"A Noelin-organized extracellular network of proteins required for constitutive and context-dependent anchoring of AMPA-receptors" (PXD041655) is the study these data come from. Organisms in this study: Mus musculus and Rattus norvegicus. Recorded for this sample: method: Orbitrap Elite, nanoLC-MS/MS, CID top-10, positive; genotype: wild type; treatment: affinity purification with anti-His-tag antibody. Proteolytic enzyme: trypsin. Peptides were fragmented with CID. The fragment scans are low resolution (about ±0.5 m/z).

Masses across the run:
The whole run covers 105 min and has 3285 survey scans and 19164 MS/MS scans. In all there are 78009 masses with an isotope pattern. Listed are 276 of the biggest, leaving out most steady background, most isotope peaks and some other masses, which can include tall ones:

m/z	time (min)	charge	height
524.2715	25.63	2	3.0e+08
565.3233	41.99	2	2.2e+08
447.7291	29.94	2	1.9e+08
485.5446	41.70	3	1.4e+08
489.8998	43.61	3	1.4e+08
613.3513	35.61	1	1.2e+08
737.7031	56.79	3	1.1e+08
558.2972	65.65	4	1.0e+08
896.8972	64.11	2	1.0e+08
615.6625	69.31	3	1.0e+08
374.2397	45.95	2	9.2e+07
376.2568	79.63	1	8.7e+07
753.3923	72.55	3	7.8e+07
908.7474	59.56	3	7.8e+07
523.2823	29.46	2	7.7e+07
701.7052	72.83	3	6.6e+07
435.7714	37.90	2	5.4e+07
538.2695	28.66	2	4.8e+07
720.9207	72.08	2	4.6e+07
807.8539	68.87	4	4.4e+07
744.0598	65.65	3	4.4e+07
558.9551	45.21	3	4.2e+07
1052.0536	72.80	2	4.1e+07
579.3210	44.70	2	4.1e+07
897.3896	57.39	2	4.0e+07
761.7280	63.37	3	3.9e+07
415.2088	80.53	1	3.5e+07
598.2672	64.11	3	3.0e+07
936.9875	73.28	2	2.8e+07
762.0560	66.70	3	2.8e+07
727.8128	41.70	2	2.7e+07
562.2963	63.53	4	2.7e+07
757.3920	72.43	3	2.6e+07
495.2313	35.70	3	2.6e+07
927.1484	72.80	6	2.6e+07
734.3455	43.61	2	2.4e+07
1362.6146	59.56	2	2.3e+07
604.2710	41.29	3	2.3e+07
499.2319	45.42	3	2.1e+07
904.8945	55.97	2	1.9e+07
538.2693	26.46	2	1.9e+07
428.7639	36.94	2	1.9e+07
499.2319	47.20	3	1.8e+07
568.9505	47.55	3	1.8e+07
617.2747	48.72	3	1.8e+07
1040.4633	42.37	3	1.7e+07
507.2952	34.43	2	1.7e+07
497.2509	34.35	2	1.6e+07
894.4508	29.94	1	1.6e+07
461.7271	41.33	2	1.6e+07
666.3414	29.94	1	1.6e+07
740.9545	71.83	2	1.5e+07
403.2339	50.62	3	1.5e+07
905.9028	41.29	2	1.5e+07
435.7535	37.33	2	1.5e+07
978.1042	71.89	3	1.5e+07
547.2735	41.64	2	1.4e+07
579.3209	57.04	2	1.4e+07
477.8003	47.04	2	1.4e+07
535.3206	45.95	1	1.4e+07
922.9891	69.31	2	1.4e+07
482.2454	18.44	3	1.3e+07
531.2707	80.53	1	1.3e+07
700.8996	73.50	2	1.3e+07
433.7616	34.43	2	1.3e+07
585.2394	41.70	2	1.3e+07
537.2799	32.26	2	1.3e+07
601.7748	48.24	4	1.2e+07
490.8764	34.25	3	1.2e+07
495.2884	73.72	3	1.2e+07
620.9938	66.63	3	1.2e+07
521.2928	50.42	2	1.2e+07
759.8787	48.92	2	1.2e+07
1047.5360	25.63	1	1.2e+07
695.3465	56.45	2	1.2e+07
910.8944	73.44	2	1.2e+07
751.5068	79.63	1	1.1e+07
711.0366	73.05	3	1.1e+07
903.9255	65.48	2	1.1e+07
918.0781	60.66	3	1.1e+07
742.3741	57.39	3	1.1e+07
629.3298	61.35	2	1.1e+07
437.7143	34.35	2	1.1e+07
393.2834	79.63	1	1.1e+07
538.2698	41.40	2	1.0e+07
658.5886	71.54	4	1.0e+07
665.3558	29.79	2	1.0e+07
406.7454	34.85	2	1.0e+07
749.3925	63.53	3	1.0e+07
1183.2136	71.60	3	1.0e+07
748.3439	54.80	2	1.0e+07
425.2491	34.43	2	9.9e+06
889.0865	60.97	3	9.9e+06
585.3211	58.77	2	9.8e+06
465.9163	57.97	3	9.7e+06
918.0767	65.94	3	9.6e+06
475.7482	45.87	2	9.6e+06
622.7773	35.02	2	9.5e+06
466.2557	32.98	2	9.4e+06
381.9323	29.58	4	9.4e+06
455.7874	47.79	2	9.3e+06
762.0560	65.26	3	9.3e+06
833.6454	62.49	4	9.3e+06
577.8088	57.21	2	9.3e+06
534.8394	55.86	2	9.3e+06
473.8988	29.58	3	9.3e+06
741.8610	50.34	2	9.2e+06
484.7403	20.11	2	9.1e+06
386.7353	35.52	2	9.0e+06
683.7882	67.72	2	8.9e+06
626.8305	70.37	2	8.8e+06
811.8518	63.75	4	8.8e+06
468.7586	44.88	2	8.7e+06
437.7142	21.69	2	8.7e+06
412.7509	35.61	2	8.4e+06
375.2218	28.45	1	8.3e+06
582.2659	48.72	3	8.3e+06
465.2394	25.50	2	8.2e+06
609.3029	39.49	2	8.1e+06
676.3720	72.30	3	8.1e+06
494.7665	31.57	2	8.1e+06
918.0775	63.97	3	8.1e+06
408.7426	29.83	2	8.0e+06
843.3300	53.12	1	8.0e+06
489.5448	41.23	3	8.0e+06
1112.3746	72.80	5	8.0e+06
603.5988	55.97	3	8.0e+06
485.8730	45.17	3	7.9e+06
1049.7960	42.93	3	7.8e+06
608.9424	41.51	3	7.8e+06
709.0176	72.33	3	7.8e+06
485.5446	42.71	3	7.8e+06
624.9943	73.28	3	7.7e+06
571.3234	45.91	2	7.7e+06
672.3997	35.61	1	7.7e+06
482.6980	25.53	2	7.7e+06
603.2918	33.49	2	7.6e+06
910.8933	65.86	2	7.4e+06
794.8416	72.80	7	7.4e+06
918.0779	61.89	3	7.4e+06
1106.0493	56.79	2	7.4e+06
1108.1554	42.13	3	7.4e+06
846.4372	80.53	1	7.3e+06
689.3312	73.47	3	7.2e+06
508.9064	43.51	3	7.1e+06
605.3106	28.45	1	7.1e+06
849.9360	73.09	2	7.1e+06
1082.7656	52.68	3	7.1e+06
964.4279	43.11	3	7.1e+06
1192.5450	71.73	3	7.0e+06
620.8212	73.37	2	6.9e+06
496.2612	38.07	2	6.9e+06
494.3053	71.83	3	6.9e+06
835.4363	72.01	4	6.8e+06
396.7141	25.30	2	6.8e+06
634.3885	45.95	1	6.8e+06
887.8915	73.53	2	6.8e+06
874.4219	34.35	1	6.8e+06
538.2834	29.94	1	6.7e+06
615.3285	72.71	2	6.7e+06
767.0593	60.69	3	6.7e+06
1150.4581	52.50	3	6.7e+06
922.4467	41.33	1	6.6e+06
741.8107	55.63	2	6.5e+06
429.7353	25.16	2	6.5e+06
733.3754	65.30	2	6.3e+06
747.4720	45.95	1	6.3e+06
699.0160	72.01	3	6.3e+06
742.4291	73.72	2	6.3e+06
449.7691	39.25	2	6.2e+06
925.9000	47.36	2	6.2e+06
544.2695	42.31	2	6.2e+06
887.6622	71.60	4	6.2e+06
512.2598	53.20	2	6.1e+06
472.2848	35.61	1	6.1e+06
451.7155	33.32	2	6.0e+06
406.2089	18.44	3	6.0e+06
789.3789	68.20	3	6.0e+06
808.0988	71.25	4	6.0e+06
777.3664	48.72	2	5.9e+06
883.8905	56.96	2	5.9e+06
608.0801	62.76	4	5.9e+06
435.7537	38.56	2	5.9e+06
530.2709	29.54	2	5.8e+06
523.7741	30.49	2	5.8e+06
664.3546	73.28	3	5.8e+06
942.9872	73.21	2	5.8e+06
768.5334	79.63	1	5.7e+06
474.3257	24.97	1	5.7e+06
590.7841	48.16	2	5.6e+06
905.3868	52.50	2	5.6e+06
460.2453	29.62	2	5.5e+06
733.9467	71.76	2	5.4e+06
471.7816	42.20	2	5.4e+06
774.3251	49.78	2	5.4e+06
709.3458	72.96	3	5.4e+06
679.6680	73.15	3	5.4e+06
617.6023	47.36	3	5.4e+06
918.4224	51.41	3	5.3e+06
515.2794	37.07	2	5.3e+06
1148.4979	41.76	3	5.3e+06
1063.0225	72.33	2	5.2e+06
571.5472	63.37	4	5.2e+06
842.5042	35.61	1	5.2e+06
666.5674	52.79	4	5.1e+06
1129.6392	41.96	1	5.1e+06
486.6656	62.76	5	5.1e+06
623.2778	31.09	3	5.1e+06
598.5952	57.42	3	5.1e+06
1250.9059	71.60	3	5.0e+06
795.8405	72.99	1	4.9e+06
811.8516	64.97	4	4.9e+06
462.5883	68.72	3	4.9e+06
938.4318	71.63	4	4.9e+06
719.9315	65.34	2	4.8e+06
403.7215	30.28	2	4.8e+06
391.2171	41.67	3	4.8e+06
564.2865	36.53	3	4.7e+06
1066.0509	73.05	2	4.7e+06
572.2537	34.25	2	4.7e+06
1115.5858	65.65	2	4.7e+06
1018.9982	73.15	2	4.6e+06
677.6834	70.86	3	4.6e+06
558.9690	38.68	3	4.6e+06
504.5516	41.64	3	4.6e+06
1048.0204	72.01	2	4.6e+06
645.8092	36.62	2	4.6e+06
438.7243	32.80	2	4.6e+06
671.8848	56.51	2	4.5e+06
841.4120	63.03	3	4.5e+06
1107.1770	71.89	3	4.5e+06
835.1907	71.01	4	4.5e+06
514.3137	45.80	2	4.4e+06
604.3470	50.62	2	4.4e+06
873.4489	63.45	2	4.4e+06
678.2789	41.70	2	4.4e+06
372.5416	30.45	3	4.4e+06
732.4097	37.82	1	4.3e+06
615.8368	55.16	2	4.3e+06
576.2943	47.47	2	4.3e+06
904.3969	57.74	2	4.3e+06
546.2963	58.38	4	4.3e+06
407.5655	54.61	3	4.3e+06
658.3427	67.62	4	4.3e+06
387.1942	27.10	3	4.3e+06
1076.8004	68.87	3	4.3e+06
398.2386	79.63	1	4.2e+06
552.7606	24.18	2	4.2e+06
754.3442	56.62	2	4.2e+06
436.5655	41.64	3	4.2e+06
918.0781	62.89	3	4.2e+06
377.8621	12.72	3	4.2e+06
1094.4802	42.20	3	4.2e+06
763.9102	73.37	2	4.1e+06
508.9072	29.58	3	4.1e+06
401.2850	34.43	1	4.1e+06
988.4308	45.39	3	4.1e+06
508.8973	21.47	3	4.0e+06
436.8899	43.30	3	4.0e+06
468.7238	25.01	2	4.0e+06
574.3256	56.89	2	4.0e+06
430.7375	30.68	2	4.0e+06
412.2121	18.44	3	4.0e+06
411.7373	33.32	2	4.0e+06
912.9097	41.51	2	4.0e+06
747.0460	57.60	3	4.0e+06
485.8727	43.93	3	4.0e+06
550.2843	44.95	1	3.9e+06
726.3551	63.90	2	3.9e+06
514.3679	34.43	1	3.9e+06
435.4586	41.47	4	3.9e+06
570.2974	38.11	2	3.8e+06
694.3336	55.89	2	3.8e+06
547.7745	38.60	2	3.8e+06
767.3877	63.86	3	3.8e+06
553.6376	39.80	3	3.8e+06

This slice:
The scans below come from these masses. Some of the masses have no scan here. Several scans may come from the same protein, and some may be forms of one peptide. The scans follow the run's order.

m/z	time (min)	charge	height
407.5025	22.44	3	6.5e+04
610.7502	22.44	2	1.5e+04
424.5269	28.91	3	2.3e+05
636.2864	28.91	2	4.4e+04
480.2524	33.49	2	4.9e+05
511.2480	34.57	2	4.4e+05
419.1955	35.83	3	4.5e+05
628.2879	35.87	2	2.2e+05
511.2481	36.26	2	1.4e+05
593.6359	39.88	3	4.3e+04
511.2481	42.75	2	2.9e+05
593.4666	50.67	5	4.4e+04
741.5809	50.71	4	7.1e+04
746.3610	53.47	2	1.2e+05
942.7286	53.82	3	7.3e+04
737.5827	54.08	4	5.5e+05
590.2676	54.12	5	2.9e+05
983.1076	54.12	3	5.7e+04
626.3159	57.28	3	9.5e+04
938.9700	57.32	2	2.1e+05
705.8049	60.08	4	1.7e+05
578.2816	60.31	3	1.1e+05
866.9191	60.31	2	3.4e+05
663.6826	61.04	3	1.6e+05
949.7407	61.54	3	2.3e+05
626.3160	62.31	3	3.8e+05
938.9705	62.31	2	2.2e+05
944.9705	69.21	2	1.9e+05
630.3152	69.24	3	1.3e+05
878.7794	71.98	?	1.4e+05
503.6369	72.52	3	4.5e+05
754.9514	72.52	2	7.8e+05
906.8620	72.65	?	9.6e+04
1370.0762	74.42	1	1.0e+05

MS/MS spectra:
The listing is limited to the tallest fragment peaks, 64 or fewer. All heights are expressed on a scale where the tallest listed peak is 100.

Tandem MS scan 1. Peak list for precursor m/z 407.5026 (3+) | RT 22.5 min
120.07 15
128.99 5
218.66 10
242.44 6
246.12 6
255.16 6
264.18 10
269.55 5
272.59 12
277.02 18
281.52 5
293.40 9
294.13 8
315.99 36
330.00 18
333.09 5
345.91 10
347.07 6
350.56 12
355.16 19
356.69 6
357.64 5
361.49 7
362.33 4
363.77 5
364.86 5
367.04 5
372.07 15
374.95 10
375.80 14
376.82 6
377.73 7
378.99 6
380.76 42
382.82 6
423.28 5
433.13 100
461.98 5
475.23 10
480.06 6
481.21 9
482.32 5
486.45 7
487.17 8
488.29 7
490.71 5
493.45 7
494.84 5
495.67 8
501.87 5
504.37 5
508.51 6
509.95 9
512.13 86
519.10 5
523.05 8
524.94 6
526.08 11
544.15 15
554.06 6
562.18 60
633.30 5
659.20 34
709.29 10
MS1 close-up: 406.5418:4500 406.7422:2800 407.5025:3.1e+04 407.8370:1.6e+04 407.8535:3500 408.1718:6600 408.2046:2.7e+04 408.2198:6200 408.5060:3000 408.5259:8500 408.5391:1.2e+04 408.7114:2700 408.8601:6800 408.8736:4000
Peak annotations:
120.07	imm(F)
272.59	y5-18(2+)
281.52	y5(2+)
330.00	b5(2+)
355.16	y6(2+)
423.28	b7(2+)
433.13	y4
512.13	b4
544.15	y5-18
562.18	y5
659.20	b5
709.29	y6
Interpretation: NHEMFEGNDK
Confidence: 99%

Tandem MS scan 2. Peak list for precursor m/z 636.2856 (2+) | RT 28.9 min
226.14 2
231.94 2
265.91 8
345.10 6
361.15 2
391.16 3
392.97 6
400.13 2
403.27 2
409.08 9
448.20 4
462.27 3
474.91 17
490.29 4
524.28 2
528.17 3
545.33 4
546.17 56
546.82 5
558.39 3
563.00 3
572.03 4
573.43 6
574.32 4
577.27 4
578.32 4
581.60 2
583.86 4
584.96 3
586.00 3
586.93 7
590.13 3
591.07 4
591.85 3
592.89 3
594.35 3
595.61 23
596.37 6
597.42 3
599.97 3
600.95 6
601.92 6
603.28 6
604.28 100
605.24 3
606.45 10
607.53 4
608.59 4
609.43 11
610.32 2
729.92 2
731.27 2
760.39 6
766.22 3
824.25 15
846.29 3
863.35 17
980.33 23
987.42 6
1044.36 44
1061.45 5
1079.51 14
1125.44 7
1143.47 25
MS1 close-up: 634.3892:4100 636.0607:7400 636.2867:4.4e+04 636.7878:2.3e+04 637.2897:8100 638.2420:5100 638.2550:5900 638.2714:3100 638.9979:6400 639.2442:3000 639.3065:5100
Peak annotations:
391.16	y3-18
409.08	y3
448.20	b4
524.28	y4
731.27	b6-17
824.25	y6
846.29	b7-17
863.35	b7
987.42	y7
1044.36	y8
1143.47	y9
Interpretation: KVGYWNDM[+15.9949]DK
Confidence: 99%

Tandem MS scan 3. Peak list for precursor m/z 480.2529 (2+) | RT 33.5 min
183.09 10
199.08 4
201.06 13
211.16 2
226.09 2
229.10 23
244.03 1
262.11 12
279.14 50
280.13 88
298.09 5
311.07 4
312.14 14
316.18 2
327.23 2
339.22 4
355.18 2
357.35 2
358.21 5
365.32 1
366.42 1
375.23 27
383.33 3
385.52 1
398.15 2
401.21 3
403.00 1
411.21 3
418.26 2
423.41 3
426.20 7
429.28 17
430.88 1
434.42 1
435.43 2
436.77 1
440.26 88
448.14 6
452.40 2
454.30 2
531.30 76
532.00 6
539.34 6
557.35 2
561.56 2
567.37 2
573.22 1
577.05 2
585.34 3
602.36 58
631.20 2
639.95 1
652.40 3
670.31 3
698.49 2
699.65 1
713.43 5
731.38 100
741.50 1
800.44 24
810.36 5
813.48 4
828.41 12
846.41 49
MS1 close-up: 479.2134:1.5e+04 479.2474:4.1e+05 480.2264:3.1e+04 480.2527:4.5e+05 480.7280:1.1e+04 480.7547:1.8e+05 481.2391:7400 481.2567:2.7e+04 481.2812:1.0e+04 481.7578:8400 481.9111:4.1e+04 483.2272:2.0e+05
Peak annotations:
201.06	a2
229.10	b2
262.11	y2
375.23	y3
401.21	a4
411.21	b4-18
429.28	b4
531.30	y5
567.37	b6-18
602.36	y6
713.43	y7-18
731.38	y7
813.48	b8
828.41	y8-18
846.41	y8
Interpretation: LS[+27.9949]EAGVLDK
Confidence: 90%

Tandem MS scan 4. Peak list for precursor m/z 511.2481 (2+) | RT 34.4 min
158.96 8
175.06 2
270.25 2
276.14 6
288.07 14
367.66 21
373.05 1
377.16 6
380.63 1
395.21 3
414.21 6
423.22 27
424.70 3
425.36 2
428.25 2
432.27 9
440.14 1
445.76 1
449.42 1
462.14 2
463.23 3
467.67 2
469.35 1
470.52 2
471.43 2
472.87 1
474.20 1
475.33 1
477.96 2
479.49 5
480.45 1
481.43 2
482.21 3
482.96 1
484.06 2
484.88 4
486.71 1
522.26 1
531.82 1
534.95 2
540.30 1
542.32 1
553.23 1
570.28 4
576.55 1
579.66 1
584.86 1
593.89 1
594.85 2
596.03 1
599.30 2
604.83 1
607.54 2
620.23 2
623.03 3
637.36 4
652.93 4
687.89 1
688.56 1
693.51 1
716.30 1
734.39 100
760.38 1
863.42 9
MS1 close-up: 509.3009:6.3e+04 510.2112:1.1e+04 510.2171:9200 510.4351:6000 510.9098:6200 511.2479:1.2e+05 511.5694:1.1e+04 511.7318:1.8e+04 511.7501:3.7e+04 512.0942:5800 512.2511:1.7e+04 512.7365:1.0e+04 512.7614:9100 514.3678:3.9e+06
Peak annotations:
158.96	b2
276.14	y2
288.07	b3
367.66	y6(2+)
423.22	y3
432.27	y7(2+)
482.21	b5-18
637.36	y5
734.39	y6
863.42	y7
Interpretation: SAEPS[+27.9949]VFTR
Confidence: 90%

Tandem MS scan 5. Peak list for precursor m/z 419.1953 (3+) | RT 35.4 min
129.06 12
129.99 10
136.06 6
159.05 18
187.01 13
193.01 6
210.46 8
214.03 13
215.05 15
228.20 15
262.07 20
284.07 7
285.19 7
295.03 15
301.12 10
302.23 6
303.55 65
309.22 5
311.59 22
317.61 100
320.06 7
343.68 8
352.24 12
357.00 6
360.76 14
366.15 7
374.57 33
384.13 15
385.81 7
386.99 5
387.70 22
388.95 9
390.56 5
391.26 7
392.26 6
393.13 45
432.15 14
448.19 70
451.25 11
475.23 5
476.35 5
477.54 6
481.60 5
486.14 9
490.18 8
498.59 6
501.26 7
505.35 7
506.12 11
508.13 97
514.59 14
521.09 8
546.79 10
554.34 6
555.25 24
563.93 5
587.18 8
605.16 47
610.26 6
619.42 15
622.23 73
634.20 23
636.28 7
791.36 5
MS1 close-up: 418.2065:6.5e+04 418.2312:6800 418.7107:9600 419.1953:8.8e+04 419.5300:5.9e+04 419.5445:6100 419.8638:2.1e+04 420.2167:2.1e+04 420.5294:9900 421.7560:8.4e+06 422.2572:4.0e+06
Compared with scan 2, this peptide measures about 15.99 Da lighter. The peaks in common include scan 2's b4. Shifted by that mass: scan 2's y3 to 393.13, y4 to 508.13.
Peak annotations:
129.06	y1-18
136.06	imm(Y)
159.05	imm(W)
228.20	b2
262.07	y2
285.19	b3
311.59	y5(2+)
317.61	b5(2+)
374.57	b6(2+)
393.13	y3
432.15	b7(2+)
448.19	b4
486.14	y7(2+)
490.18	y4-18
508.13	y4
514.59	y8(2+)
555.25	b9(2+) or y9-18(2+)
622.23	y5
634.20	b5
Interpretation: KVGYWNDMDK
Confidence: 99%

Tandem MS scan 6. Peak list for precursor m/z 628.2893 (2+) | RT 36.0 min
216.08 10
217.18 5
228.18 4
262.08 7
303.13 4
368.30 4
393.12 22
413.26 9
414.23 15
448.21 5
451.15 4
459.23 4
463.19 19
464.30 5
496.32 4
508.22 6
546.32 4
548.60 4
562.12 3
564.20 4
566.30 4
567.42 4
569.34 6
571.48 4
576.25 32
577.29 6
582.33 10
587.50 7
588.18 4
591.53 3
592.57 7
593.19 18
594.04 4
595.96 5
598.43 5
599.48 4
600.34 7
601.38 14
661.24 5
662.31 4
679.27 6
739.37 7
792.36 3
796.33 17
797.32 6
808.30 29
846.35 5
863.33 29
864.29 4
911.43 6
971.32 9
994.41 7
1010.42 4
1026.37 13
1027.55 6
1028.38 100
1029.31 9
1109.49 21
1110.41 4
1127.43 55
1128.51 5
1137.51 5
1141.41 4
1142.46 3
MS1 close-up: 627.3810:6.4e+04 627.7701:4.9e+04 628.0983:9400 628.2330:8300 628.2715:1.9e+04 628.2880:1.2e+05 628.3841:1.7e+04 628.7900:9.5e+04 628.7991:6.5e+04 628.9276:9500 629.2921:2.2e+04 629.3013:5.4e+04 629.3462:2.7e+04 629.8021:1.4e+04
Same neutral mass as scan 5, in a different charge state. Shared peaks include that scan's b2, b4, y2, y3 and y4.
Peak annotations:
228.18	b2
262.08	y2
393.12	y3
448.21	b4
508.22	y4
564.20	y9(2+)
808.30	y6
846.35	b7-17
863.33	b7
864.29	b7 13C
971.32	y7
994.41	b8
1010.42	y8-18
1028.38	y8
1029.31	y8 13C
1109.49	b9
1127.43	y9
1128.51	y9 13C
Interpretation: KVGYWNDMDK
Confidence: 99%

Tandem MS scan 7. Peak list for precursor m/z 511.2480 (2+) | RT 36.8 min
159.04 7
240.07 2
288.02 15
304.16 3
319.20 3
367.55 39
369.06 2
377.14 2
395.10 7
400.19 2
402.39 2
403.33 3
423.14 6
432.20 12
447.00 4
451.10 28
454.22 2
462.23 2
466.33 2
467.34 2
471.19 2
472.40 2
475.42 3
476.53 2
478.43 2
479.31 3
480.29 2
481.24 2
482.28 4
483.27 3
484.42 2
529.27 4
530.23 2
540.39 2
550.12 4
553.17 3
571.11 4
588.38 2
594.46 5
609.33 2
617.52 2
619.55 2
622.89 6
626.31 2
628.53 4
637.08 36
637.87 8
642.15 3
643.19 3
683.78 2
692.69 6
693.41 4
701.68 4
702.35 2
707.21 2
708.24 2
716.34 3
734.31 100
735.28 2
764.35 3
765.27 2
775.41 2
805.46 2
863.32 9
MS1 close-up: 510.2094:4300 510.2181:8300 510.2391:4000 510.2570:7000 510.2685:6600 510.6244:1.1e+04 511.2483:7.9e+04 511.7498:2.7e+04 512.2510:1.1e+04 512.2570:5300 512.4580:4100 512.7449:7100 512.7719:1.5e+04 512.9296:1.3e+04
The same precursor as scan 4, but 2 min later. A modification may sit on another residue here, which would move the fragments between the two sites. The peaks in common include that scan's b2, b3, y5, y6, y6(2+), y7 and y7(2+).
Peak annotations:
159.04	b2
288.02	b3
304.16	y2
367.55	y6(2+)
432.20	y7(2+)
451.10	y3
550.12	y4
553.17	b6-18
571.11	b6
637.08	y5
716.34	y6-18
734.31	y6
735.28	y6 13C
863.32	y7
Interpretation: SAEPSVFT[+27.9949]R
Confidence: 85%
Not ruled out: anything else, probability 15%

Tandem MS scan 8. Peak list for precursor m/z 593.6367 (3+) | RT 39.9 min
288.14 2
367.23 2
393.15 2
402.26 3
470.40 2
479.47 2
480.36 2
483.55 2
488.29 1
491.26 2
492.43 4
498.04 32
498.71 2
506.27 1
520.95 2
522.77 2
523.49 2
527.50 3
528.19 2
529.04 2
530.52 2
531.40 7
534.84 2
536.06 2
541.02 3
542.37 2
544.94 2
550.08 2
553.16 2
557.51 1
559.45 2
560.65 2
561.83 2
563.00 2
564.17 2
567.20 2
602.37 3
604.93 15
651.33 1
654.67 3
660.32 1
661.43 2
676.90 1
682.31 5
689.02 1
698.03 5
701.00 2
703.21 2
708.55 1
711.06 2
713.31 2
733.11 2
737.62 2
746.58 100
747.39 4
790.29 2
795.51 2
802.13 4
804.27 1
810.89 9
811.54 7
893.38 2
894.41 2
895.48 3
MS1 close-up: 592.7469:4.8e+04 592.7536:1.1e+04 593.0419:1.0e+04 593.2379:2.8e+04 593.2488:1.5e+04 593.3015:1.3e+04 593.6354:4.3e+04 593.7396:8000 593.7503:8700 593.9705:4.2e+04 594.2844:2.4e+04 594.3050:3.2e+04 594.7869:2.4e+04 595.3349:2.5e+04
Peak annotations:
402.26	y4
498.04	y14(3+)
602.37	y6
604.93	y11(2+)
654.67	y12(2+)
698.03	y13(2+)
746.58	y14(2+)
810.89	y15(2+)
Interpretation: SAEPSVFTRTTAEGVAR
Confidence: 99%

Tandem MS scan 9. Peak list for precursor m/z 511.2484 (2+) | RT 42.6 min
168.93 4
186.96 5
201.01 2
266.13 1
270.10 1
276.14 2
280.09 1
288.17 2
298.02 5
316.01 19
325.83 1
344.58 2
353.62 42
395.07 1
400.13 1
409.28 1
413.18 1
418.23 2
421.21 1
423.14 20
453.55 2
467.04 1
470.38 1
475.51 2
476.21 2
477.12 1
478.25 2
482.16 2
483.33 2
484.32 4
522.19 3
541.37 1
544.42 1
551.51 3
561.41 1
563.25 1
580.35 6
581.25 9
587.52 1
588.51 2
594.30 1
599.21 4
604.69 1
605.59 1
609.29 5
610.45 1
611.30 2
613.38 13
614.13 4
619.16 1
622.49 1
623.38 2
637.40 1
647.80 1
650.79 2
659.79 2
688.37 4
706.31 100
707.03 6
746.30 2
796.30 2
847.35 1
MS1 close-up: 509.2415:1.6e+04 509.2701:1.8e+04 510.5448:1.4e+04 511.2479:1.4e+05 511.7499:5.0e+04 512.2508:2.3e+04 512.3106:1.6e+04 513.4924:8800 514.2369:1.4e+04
Peak annotations:
168.93	b2-18
186.96	b2
276.14	y2
288.17	a3
298.02	b3-18
316.01	b3
344.58	y6-18(2+)
353.62	y6(2+)
418.23	y7(2+)
423.14	y3
522.19	y4
581.25	b6-18
599.21	b6
609.29	y5
610.45	y5 13C
688.37	y6-18
706.31	y6
Interpretation: S[+27.9949]AEPSVFTR
Confidence: 45%
Not ruled out: [+27.9949]-SAEPSVFTR, probability 45%

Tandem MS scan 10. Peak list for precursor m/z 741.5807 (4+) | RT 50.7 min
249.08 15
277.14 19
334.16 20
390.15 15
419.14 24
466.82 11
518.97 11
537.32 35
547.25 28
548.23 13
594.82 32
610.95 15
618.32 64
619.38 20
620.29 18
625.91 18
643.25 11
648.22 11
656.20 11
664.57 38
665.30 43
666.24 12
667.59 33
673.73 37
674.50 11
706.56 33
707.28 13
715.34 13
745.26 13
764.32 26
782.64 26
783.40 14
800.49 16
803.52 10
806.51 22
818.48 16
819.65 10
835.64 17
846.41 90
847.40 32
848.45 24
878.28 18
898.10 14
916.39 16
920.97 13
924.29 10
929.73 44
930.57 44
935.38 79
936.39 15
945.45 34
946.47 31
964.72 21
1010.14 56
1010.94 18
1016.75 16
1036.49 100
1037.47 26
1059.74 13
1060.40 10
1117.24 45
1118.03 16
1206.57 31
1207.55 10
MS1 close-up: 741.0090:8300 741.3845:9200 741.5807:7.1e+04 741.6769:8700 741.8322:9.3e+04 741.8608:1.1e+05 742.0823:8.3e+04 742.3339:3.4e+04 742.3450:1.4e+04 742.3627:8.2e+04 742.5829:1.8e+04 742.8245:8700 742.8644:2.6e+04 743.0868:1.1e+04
Peak annotations:
466.82	b7(2+)
547.25	y5
548.23	y5 13C
618.32	y6
619.38	y6 13C
656.20	b5
673.73	b11(2+) or b16(3+)
745.26	b18(3+)
806.51	b20(3+)
835.64	b21(3+)
846.41	y8
847.40	y8 13C
920.97	b15-18(2+)
929.73	b15(2+)
945.45	y9
1010.14	b16(2+)
1016.75	y18(2+)
1059.74	b17(2+)
1117.24	b18(2+)
Interpretation: KNHEM[+15.9949]FEGNDKYEGYC[+57.0215]VDLASEIAK
Confidence: 98%

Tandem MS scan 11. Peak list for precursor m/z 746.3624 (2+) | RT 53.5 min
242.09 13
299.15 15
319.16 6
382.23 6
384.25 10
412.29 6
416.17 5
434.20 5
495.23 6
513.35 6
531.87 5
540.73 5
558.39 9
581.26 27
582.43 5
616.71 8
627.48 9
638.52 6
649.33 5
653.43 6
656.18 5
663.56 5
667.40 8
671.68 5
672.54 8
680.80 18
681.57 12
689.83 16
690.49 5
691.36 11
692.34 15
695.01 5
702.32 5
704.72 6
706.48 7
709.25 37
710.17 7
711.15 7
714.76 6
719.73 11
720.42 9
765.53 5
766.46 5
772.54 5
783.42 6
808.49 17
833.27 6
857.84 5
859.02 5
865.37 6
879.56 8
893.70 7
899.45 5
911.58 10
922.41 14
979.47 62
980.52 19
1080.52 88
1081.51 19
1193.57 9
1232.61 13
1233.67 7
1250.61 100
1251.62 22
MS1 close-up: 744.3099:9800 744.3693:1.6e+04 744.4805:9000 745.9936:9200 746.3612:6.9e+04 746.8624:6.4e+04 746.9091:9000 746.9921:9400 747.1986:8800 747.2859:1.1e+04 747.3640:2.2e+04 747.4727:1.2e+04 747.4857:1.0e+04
Peak annotations:
242.09	b2
299.15	b3
319.16	y2
384.25	a4
412.29	b4
416.17	y3-18
434.20	y3
495.23	b5-18
513.35	b5
540.73	y9(2+)
581.26	y4
582.43	y4 13C
667.40	b7-17
680.80	y12-18(2+)
689.83	y12(2+)
691.36	y5-18
692.34	y5-17
709.25	y5
710.17	y5 13C
765.53	b8-18
766.46	b8-17
783.42	b8
808.49	y6
911.58	b9
922.41	y7
979.47	y8
980.52	y8 13C
1080.52	y9
1081.51	y9 13C
1193.57	y10
1232.61	y11-18
1250.61	y11
1251.62	y11 13C
Interpretation: IQGLTGNVQFDHY
Confidence: 99%

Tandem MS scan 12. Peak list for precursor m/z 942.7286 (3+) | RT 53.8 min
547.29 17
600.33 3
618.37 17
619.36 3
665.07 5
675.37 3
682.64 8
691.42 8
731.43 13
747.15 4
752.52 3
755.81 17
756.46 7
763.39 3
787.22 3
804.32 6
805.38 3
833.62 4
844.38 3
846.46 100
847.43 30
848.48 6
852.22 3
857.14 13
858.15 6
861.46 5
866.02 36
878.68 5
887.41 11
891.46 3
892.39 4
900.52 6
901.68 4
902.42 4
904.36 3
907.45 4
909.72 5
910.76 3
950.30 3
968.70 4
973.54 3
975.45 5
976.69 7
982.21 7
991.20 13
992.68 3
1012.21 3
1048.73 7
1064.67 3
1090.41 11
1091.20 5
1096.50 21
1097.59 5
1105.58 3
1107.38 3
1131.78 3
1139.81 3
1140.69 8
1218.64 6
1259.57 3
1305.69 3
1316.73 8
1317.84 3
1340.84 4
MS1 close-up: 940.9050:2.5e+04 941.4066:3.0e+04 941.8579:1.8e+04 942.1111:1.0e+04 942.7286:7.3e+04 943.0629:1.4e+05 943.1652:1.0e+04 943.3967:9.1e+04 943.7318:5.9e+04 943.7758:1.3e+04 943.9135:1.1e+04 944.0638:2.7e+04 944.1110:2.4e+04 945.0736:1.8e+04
Relative to scan 10, this peptide measures about 137.13 Da lighter. Shared peaks include scan 10's y5, y6 and y8. Shifted by that mass, divided by the ion's charge: scan 10's b17(2+) to 991.20 (b16(2+) here).
Peak annotations:
547.29	y5
600.33	y6-18
618.37	y6
619.36	y6 13C
675.37	b5
731.43	y7
755.81	b12(2+)
804.32	b6
805.38	b6 13C
846.46	y8
847.43	y8 13C
857.14	b14-18(2+)
861.46	b7
866.02	b14(2+)
975.45	b8
991.20	b16(2+)
1090.41	b9
1096.50	y10
1097.59	y10 13C
1140.69	b19(2+)
1218.64	b10
1259.57	y11
1316.73	y12
1317.84	y12 13C
Interpretation: NHEM[+15.9949]FEGNDKYEGYC[+47.9847]VDLASEIAK
Confidence: 85%
Not ruled out: anything else, probability 15%

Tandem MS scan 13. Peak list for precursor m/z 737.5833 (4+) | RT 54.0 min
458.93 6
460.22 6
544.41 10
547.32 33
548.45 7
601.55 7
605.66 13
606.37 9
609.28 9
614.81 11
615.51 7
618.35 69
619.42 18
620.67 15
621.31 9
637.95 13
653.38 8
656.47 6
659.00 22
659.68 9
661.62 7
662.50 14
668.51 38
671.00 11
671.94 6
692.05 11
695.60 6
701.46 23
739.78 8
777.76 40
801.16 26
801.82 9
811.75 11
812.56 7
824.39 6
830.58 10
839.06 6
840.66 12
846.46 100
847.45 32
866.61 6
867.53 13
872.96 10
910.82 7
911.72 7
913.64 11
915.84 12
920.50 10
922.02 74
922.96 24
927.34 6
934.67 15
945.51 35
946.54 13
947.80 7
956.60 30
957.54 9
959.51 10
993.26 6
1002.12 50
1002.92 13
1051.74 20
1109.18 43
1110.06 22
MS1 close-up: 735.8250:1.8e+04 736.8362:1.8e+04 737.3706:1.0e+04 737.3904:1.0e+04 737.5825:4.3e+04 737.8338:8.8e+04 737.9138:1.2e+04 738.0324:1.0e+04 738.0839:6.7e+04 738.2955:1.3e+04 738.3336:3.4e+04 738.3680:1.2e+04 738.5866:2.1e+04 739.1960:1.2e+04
Compared with scan 10, this peptide measures about 15.99 Da lighter. Recurring here: scan 10's y5, y6, y8 and y9. Shifted by that mass, divided by the ion's charge: that scan's b7(2+) to 458.93, b15(2+) to 922.02, b16(2+) to 1002.12, b17(2+) to 1051.74, b18(2+) to 1109.18.
Peak annotations:
458.93	b7(2+)
460.22	y4
544.41	b9(2+)
547.32	y5
548.45	y5 13C
618.35	y6
619.42	y6 13C
621.31	y16(3+)
668.51	b16(3+)
701.46	b17(3+)
777.76	b19(3+)
811.75	b13(2+)
840.66	b14(2+)
846.46	y8
847.45	y8 13C
922.02	b15(2+)
945.51	y9
946.54	y9 13C
1002.12	b16(2+)
1051.74	b17(2+)
1109.18	b18(2+)
Interpretation: KNHEMFEGNDKYEGYC[+57.0215]VDLASEIAK
Confidence: 99%

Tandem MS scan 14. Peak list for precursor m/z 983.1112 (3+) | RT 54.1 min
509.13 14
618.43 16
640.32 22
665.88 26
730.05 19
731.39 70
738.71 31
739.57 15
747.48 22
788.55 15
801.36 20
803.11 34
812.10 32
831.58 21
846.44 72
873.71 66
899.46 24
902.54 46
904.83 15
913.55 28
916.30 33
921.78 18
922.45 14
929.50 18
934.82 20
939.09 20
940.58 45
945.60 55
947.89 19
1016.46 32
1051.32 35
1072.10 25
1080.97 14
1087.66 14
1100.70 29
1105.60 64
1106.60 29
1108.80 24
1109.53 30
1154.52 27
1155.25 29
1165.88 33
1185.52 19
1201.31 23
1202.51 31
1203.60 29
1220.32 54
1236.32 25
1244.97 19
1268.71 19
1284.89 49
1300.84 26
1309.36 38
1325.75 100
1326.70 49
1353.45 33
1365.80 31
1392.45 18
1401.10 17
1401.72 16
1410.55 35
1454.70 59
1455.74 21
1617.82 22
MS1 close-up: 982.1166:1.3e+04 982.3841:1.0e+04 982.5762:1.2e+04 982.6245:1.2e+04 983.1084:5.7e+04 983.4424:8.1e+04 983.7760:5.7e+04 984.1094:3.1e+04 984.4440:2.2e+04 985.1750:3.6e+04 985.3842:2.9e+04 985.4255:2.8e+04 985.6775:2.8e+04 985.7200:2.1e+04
The same neutral mass as scan 13, in a different charge state and at about the same time. Recurring here: that scan's b13(2+), b17(2+), y6, y8 and y9.
Peak annotations:
509.13	b4
618.43	y6
640.32	b5
665.88	b11(2+)
731.39	y7
747.48	b12(2+)
801.36	b20(3+) or y14-17(2+)
812.10	b13(2+)
831.58	b14-18(2+)
846.44	y8
873.71	y15(2+)
899.46	b7-17
902.54	y23(3+)
916.30	b7
940.58	y24(3+)
945.60	y9
1016.46	y18(2+)
1051.32	b17(2+)
1072.10	y19-18(2+)
1080.97	y19(2+)
1087.66	y10-18 or b9
1105.60	y10
1106.60	y10 13C
1154.52	y20(2+)
1165.88	b19(2+)
1185.52	b10-17
1201.31	b20(2+)
1202.51	b10
1203.60	b10 13C
1220.32	y21(2+)
1244.97	b21(2+)
1268.71	y11
1284.89	y22(2+)
1309.36	b22(2+)
1325.75	y12
1326.70	y12 13C
1353.45	y23(2+)
1365.80	b23(2+)
1401.10	b24(2+) or y24-18(2+)
1410.55	y24(2+)
1454.70	y13
1455.74	y13 13C
1617.82	y14
Interpretation: KNHEMFEGNDKYEGYC[+57.0215]VDLASEIAK
Confidence: 99%

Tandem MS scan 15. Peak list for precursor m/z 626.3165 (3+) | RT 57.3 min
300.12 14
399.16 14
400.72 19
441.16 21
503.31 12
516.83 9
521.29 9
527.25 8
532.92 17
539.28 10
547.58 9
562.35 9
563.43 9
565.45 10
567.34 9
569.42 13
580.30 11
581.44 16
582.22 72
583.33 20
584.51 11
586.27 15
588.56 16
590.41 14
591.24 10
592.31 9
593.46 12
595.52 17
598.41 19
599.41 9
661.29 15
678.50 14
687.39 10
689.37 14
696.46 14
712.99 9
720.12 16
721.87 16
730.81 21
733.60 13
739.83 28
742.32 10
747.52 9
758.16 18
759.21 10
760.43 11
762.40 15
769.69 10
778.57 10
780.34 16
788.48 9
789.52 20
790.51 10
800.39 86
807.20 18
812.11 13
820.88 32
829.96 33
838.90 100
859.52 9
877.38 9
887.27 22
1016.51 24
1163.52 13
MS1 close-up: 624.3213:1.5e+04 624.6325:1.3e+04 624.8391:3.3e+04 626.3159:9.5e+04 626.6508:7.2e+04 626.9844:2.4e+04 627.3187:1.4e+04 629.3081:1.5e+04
Peak annotations:
300.12	b3
399.16	b4
441.16	y3
539.28	b10(2+)
582.22	y9(2+)
689.37	y11(2+)
696.46	b7-18
739.83	y12(2+)
789.52	y13(2+)
800.39	y6
829.96	y14-18(2+)
838.90	y14(2+)
887.27	y7
1016.51	y8
1163.52	y9
Interpretation: TVVVTTIM[+15.9949]ESPYVMYK
Confidence: 99%

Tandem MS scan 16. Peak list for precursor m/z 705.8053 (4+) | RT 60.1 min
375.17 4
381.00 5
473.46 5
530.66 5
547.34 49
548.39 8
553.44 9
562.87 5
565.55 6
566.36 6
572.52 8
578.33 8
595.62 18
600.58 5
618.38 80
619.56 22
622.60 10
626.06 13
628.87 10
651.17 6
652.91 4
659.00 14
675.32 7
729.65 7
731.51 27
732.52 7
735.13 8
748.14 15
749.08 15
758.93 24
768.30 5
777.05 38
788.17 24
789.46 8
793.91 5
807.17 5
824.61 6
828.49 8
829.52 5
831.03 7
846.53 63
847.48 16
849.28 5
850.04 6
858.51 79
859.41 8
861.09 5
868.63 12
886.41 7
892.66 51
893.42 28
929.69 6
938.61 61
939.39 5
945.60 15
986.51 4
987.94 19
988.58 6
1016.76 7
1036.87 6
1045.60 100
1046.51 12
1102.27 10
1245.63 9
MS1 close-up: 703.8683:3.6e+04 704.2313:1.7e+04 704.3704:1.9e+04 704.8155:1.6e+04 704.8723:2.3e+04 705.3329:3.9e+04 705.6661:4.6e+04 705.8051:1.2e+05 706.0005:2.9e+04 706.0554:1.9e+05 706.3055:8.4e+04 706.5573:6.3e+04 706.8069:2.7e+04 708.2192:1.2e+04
Relative to scan 13, the neutral mass is about 127.11 Da lighter. Shared peaks include scan 13's y5, y6, y8 and y9. Moved by the same mass, divided by the ion's charge: scan 13's b13(2+) to 748.14 (b12(2+) here), b14(2+) to 777.05 (b13(2+) here), b15(2+) to 858.51 (b14(2+) here), b16(2+) to 938.61 (b15(2+) here), b17(2+) to 987.94 (b16(2+) here).
Peak annotations:
473.46	y9(2+)
547.34	y5
548.39	y5 13C
553.44	y10(2+)
618.38	y6
619.56	y6 13C
626.06	b15(3+) or y11-18(2+)
731.51	y7
732.52	y7 13C
748.14	b12(2+)
758.93	b19(3+)
777.05	b13(2+)
828.49	y8-18
846.53	y8
847.48	y8 13C
858.51	b14(2+)
868.63	b22(3+)
938.61	b15(2+)
945.60	y9
987.94	b16(2+)
988.58	y17(2+)
1045.60	b17(2+)
1102.27	b18(2+)
1245.63	b21(2+)
Interpretation: NHEMFEGN[+0.9840]DKYEGYC[+57.0215]VDLASEIAK
Confidence: 90%

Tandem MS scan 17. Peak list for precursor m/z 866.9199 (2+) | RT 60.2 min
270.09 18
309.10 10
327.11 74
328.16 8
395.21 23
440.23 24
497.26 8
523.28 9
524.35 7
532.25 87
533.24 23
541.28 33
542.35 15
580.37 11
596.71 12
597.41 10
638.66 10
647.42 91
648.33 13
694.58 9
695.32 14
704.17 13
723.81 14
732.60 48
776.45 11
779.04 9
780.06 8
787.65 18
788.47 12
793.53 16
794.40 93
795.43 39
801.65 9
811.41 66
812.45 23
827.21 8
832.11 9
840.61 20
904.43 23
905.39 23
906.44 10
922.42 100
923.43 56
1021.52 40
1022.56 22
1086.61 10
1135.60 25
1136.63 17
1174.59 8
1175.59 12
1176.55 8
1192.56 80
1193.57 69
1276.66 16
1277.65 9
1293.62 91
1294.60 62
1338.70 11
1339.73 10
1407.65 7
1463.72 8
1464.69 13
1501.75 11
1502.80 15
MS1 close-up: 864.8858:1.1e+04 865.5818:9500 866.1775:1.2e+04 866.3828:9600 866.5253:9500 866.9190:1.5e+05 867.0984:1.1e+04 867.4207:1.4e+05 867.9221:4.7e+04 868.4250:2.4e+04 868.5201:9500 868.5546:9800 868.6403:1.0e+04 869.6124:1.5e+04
Peak annotations:
270.09	b2
309.10	b3-18
327.11	b3
395.21	y3
440.23	b4
523.28	b5-18
532.25	y4
533.24	y4 13C
541.28	b5
542.35	b5 13C
580.37	b6-18
596.71	y10(2+)
647.42	y5 or y11(2+)
695.32	b7-17
732.60	y13(2+)
776.45	y6-18
794.40	y6
795.43	y6 13C
811.41	b8
812.45	b8 13C
904.43	y7-18
922.42	y7
923.43	y7 13C
1021.52	y8
1022.56	y8 13C
1086.61	b10
1135.60	y9
1136.63	y9 13C
1174.59	y10-18
1175.59	y10-17
1176.55	y10-17 13C
1192.56	y10
1193.57	y10 13C
1276.66	y11-17
1277.65	y11-17 13C
1293.62	y11
1294.60	y11 13C
1338.70	b12
1339.73	b12 13C
1463.72	y13
1501.75	b13
Interpretation: [+27.9949]-IQGLTGNVQFDHYGR
Confidence: 85%
Not ruled out: anything else, probability 15%

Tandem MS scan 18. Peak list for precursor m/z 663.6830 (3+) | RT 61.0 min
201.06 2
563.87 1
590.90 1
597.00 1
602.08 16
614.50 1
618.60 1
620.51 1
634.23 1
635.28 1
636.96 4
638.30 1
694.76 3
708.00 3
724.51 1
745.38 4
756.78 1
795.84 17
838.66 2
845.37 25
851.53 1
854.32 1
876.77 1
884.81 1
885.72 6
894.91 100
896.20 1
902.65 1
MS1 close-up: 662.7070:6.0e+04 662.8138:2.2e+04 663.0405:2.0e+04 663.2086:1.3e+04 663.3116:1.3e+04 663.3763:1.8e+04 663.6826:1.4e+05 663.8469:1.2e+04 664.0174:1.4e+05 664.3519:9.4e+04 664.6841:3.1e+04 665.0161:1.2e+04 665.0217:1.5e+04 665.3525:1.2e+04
Compared with scan 15, the neutral mass is about 112.10 Da heavier. Shifted by that mass, divided by the ion's charge: that scan's y11(2+) to 745.38 (y12(2+) here), y12(2+) to 795.84 (y13(2+) here), y14(2+) to 894.91 (y15(2+) here).
Peak annotations:
694.76	y11(2+)
745.38	y12(2+)
795.84	y13(2+)
845.37	b8 or y14(2+)
894.91	y15(2+)
Interpretation: TVVVTTIMESPYVMYKK
Confidence: 90%

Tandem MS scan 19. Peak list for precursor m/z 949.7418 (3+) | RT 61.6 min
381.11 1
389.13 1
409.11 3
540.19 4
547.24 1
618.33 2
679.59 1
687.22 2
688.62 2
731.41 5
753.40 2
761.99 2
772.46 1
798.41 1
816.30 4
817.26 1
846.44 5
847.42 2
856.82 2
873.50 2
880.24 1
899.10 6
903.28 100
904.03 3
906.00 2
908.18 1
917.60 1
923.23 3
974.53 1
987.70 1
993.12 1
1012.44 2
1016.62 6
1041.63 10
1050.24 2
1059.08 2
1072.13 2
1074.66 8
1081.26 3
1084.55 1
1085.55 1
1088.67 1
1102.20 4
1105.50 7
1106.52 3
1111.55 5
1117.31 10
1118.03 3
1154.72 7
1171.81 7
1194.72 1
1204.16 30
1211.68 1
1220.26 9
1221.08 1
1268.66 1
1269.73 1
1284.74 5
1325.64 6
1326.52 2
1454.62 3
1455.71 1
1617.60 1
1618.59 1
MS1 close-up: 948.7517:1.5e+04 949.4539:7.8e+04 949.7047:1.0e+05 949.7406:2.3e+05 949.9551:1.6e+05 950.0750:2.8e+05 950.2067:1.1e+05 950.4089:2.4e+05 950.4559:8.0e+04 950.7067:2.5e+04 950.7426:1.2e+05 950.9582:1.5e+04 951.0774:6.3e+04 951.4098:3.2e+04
Relative to scan 16, this peptide measures about 27.01 Da heavier. Shared peaks include scan 16's y6, y7 and y8. Shifted by that mass, divided by the ion's charge: scan 16's b17(2+) to 1059.08.
Peak annotations:
409.11	b3
540.19	b4
618.33	y6
687.22	b5
731.41	y7
816.30	b6
817.26	b6 13C
846.44	y8
847.42	y8 13C
1016.62	y18(2+)
1059.08	b17(2+)
1081.26	y19(2+)
1105.50	y10
1154.72	y20(2+)
1220.26	y21(2+)
1284.74	y22(2+)
1325.64	y12
1326.52	y12 13C
1454.62	y13
1455.71	y13 13C
Interpretation: [+27.9949]-NHEMFEGNDKYEGYC[+57.0215]VDLASEIAK
Confidence: 90%

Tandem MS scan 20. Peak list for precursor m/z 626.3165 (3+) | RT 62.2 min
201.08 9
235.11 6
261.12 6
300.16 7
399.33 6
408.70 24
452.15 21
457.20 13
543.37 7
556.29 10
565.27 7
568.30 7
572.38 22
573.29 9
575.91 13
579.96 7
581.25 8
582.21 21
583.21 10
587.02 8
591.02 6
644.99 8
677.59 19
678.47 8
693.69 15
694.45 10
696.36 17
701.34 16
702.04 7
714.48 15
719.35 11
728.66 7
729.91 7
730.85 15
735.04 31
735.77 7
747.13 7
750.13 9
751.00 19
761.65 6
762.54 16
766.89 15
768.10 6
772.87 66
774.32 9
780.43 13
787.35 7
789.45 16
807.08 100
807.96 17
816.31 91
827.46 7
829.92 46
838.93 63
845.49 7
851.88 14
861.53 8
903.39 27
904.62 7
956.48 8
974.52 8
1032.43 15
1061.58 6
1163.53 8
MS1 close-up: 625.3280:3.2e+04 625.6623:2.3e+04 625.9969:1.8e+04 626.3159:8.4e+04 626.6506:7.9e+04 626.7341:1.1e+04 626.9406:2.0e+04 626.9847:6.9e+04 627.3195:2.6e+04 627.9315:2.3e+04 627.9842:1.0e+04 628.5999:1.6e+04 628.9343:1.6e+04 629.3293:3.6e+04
Same precursor as scan 15, but 5 min later. A modification may sit on another residue here, which would move the fragments between the two sites. Recurring here: scan 15's b3, b4, y9, y9(2+), y13(2+) and y14(2+).
Peak annotations:
201.08	b2
300.16	b3
399.33	b4
408.70	y6(2+)
452.15	y7(2+)
457.20	y3
556.29	y4
579.96	b11(2+)
582.21	y9(2+)
696.36	b7-18
701.34	y5-18
714.48	b7
719.35	y5
730.85	y12-18(2+)
780.43	y13-18(2+)
789.45	y13(2+)
816.31	y6
827.46	b8-18
829.92	y14-18(2+)
838.93	y14(2+)
845.49	b8
903.39	y7
956.48	b9-18
974.52	b9
1032.43	y8
1061.58	b10
1163.53	y9
Interpretation: TVVVTTIMESPYVM[+15.9949]YK
Confidence: 99%

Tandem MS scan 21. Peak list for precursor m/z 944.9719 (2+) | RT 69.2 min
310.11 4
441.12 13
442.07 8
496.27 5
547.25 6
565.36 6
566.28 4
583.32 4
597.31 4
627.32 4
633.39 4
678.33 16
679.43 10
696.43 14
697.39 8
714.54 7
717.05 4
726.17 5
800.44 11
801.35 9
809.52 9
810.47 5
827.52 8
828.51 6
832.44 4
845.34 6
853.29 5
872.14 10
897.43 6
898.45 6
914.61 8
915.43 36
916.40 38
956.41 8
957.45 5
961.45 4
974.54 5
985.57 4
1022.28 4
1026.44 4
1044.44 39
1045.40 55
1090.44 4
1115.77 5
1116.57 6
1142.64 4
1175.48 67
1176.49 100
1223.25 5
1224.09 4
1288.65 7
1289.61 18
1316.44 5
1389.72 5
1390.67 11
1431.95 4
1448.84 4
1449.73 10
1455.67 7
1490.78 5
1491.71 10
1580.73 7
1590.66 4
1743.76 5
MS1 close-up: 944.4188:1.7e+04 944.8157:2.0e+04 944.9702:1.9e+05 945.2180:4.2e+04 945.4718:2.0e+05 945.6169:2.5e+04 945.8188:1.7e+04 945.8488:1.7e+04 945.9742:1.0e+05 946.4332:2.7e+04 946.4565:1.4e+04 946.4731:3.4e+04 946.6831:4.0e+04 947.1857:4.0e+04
Against scan 15, this peptide measures about 12.00 Da heavier. Recurring here: that scan's y3 and y6. Shifted by that mass: that scan's y9 to 1175.48.
Peak annotations:
310.11	y2
441.12	y3
583.32	b6-18
696.43	b7-18
714.54	b7
800.44	y6
827.52	b8-18
897.43	y7-18
898.45	y7-17
915.43	y7
956.41	b9-18
957.45	b9-18 13C
974.54	b9
1026.44	y8-18
1044.44	y8
1175.48	y9
1288.65	y10
1389.72	y11
1448.84	b13
1490.78	y12
Interpretation: TVVVTTIMES[+27.9949]PYVMYK
Confidence: 85%
Not ruled out: anything else, probability 15%

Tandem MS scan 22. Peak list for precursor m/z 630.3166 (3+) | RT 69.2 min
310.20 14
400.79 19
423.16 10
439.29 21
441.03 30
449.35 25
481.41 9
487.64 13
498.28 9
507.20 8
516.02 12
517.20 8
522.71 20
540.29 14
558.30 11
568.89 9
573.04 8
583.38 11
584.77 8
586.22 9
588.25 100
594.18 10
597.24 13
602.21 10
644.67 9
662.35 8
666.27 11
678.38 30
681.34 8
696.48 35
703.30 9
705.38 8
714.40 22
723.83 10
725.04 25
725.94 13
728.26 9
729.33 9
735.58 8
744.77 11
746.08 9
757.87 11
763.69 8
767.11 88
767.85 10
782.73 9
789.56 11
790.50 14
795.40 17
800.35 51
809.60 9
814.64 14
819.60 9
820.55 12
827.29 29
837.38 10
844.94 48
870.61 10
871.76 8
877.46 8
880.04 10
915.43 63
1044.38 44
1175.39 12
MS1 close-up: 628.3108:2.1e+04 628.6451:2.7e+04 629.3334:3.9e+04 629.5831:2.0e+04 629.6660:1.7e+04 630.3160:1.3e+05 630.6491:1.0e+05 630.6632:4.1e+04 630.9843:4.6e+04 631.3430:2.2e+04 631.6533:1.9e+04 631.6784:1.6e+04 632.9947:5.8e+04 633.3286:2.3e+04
Same neutral mass as scan 21, at another charge and at about the same time. The peaks in common include scan 21's b7, y2, y3, y6, y7, y8 and y9.
Peak annotations:
310.20	y2
400.79	y6(2+)
423.16	b8(2+) or y3-18
441.03	y3
487.64	b9(2+)
522.71	y8(2+)
540.29	y4
584.77	b11-18(2+)
588.25	y9(2+)
666.27	b12-18(2+)
696.48	b7-18
703.30	y5
714.40	b7
725.04	b13(2+)
746.08	y12(2+)
790.50	b14(2+)
795.40	y13(2+)
800.35	y6
844.94	y14(2+)
915.43	y7
1044.38	y8
1175.39	y9
Interpretation: TVVVTTIMES[+27.9949]PYVMYK
Confidence: 90%

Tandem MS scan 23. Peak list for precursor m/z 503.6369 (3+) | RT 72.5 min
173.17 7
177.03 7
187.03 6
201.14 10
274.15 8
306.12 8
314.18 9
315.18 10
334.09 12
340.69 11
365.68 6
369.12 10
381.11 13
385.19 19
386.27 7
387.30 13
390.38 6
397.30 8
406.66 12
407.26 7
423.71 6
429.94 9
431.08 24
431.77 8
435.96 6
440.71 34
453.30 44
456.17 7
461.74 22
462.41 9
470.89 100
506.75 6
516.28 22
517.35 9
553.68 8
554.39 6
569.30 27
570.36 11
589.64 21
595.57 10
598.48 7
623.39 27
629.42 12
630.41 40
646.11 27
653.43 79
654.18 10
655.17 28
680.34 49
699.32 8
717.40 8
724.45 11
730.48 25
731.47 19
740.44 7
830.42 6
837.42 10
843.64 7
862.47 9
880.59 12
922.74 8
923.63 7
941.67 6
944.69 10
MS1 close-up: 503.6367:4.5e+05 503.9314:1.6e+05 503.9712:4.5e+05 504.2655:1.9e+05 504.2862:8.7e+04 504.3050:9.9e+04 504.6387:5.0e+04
Peak annotations:
173.17	a2
201.14	b2
274.15	y2
314.18	b3
315.18	y5(2+)
385.19	b4
386.27	b4 13C
387.30	y3
390.38	b8(2+)
431.77	b9-18(2+)
440.71	b9(2+)
470.89	y8(2+)
516.28	y4
517.35	y4 13C
569.30	b6
570.36	b6 13C
598.48	y11(2+)
629.42	y5
646.11	y12-18(2+)
655.17	y12(2+)
730.48	y6
843.64	y7
880.59	b9
Interpretation: AEIAIAPLTIT[+27.9949]LVR
Confidence: 90%

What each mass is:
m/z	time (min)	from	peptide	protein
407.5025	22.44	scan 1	NHEMFEGNDK	Gria4
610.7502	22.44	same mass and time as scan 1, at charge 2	NHEMFEGNDK	Gria4
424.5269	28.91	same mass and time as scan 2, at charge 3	KVGYWNDM[+15.9949]DK	Gria4
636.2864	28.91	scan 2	KVGYWNDM[+15.9949]DK	Gria4
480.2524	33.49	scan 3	LS[+27.9949]EAGVLDK	Gria4
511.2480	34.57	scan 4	SAEPS[+27.9949]VFTR	Gria4
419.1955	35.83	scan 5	KVGYWNDMDK	Gria4
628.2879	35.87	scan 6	KVGYWNDMDK	Gria4
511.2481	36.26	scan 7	SAEPSVFT[+27.9949]R	Gria4
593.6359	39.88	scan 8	SAEPSVFTRTTAEGVAR	Gria4
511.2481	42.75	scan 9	S[+27.9949]AEPSVFTR (site uncertain)	Gria4
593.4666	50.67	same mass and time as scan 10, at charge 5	KNHEM[+15.9949]FEGNDKYEGYC[+57.0215]VDLASEIAK	Gria4
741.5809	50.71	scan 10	KNHEM[+15.9949]FEGNDKYEGYC[+57.0215]VDLASEIAK	Gria4
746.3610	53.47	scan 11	IQGLTGNVQFDHY	Gria4
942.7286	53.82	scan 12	NHEM[+15.9949]FEGNDKYEGYC[+47.9847]VDLASEIAK	Gria4
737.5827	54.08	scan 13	KNHEMFEGNDKYEGYC[+57.0215]VDLASEIAK	Gria4
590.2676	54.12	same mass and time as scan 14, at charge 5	KNHEMFEGNDKYEGYC[+57.0215]VDLASEIAK	Gria4
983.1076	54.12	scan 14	KNHEMFEGNDKYEGYC[+57.0215]VDLASEIAK	Gria4
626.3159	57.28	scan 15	TVVVTTIM[+15.9949]ESPYVMYK	Gria4
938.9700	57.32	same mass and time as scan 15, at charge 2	TVVVTTIM[+15.9949]ESPYVMYK	Gria4
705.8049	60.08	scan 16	NHEMFEGN[+0.9840]DKYEGYC[+57.0215]VDLASEIAK	Gria4
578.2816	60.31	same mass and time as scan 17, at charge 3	[+27.9949]-IQGLTGNVQFDHYGR	Gria4
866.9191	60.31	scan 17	[+27.9949]-IQGLTGNVQFDHYGR	Gria4
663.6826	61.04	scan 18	TVVVTTIMESPYVMYKK	Gria4
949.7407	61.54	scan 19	[+27.9949]-NHEMFEGNDKYEGYC[+57.0215]VDLASEIAK	Gria4
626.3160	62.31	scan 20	TVVVTTIMESPYVM[+15.9949]YK	Gria4
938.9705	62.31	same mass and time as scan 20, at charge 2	TVVVTTIMESPYVM[+15.9949]YK	Gria4
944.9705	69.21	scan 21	TVVVTTIMES[+27.9949]PYVMYK	Gria4
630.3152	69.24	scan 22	TVVVTTIMES[+27.9949]PYVMYK	Gria4
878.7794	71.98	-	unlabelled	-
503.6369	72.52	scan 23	AEIAIAPLTIT[+27.9949]LVR	Gria4
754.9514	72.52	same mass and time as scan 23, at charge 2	AEIAIAPLTIT[+27.9949]LVR	Gria4
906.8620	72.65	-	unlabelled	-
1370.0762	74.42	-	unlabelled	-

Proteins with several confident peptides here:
- Scans 1, 2, 3, 4, 5, 6, 7, 8, 9, 10, 11, 12, 13, 14, 15, 16, 17, 18, 19, 20, 21, 22 and 23: 12 peptides of Glutamate receptor 4 (Gria4, Q9Z2W8). These scans cover residues 354-368, 386-395, 416-456, 494-507, 698-714 and 775-783 of its 902 residues.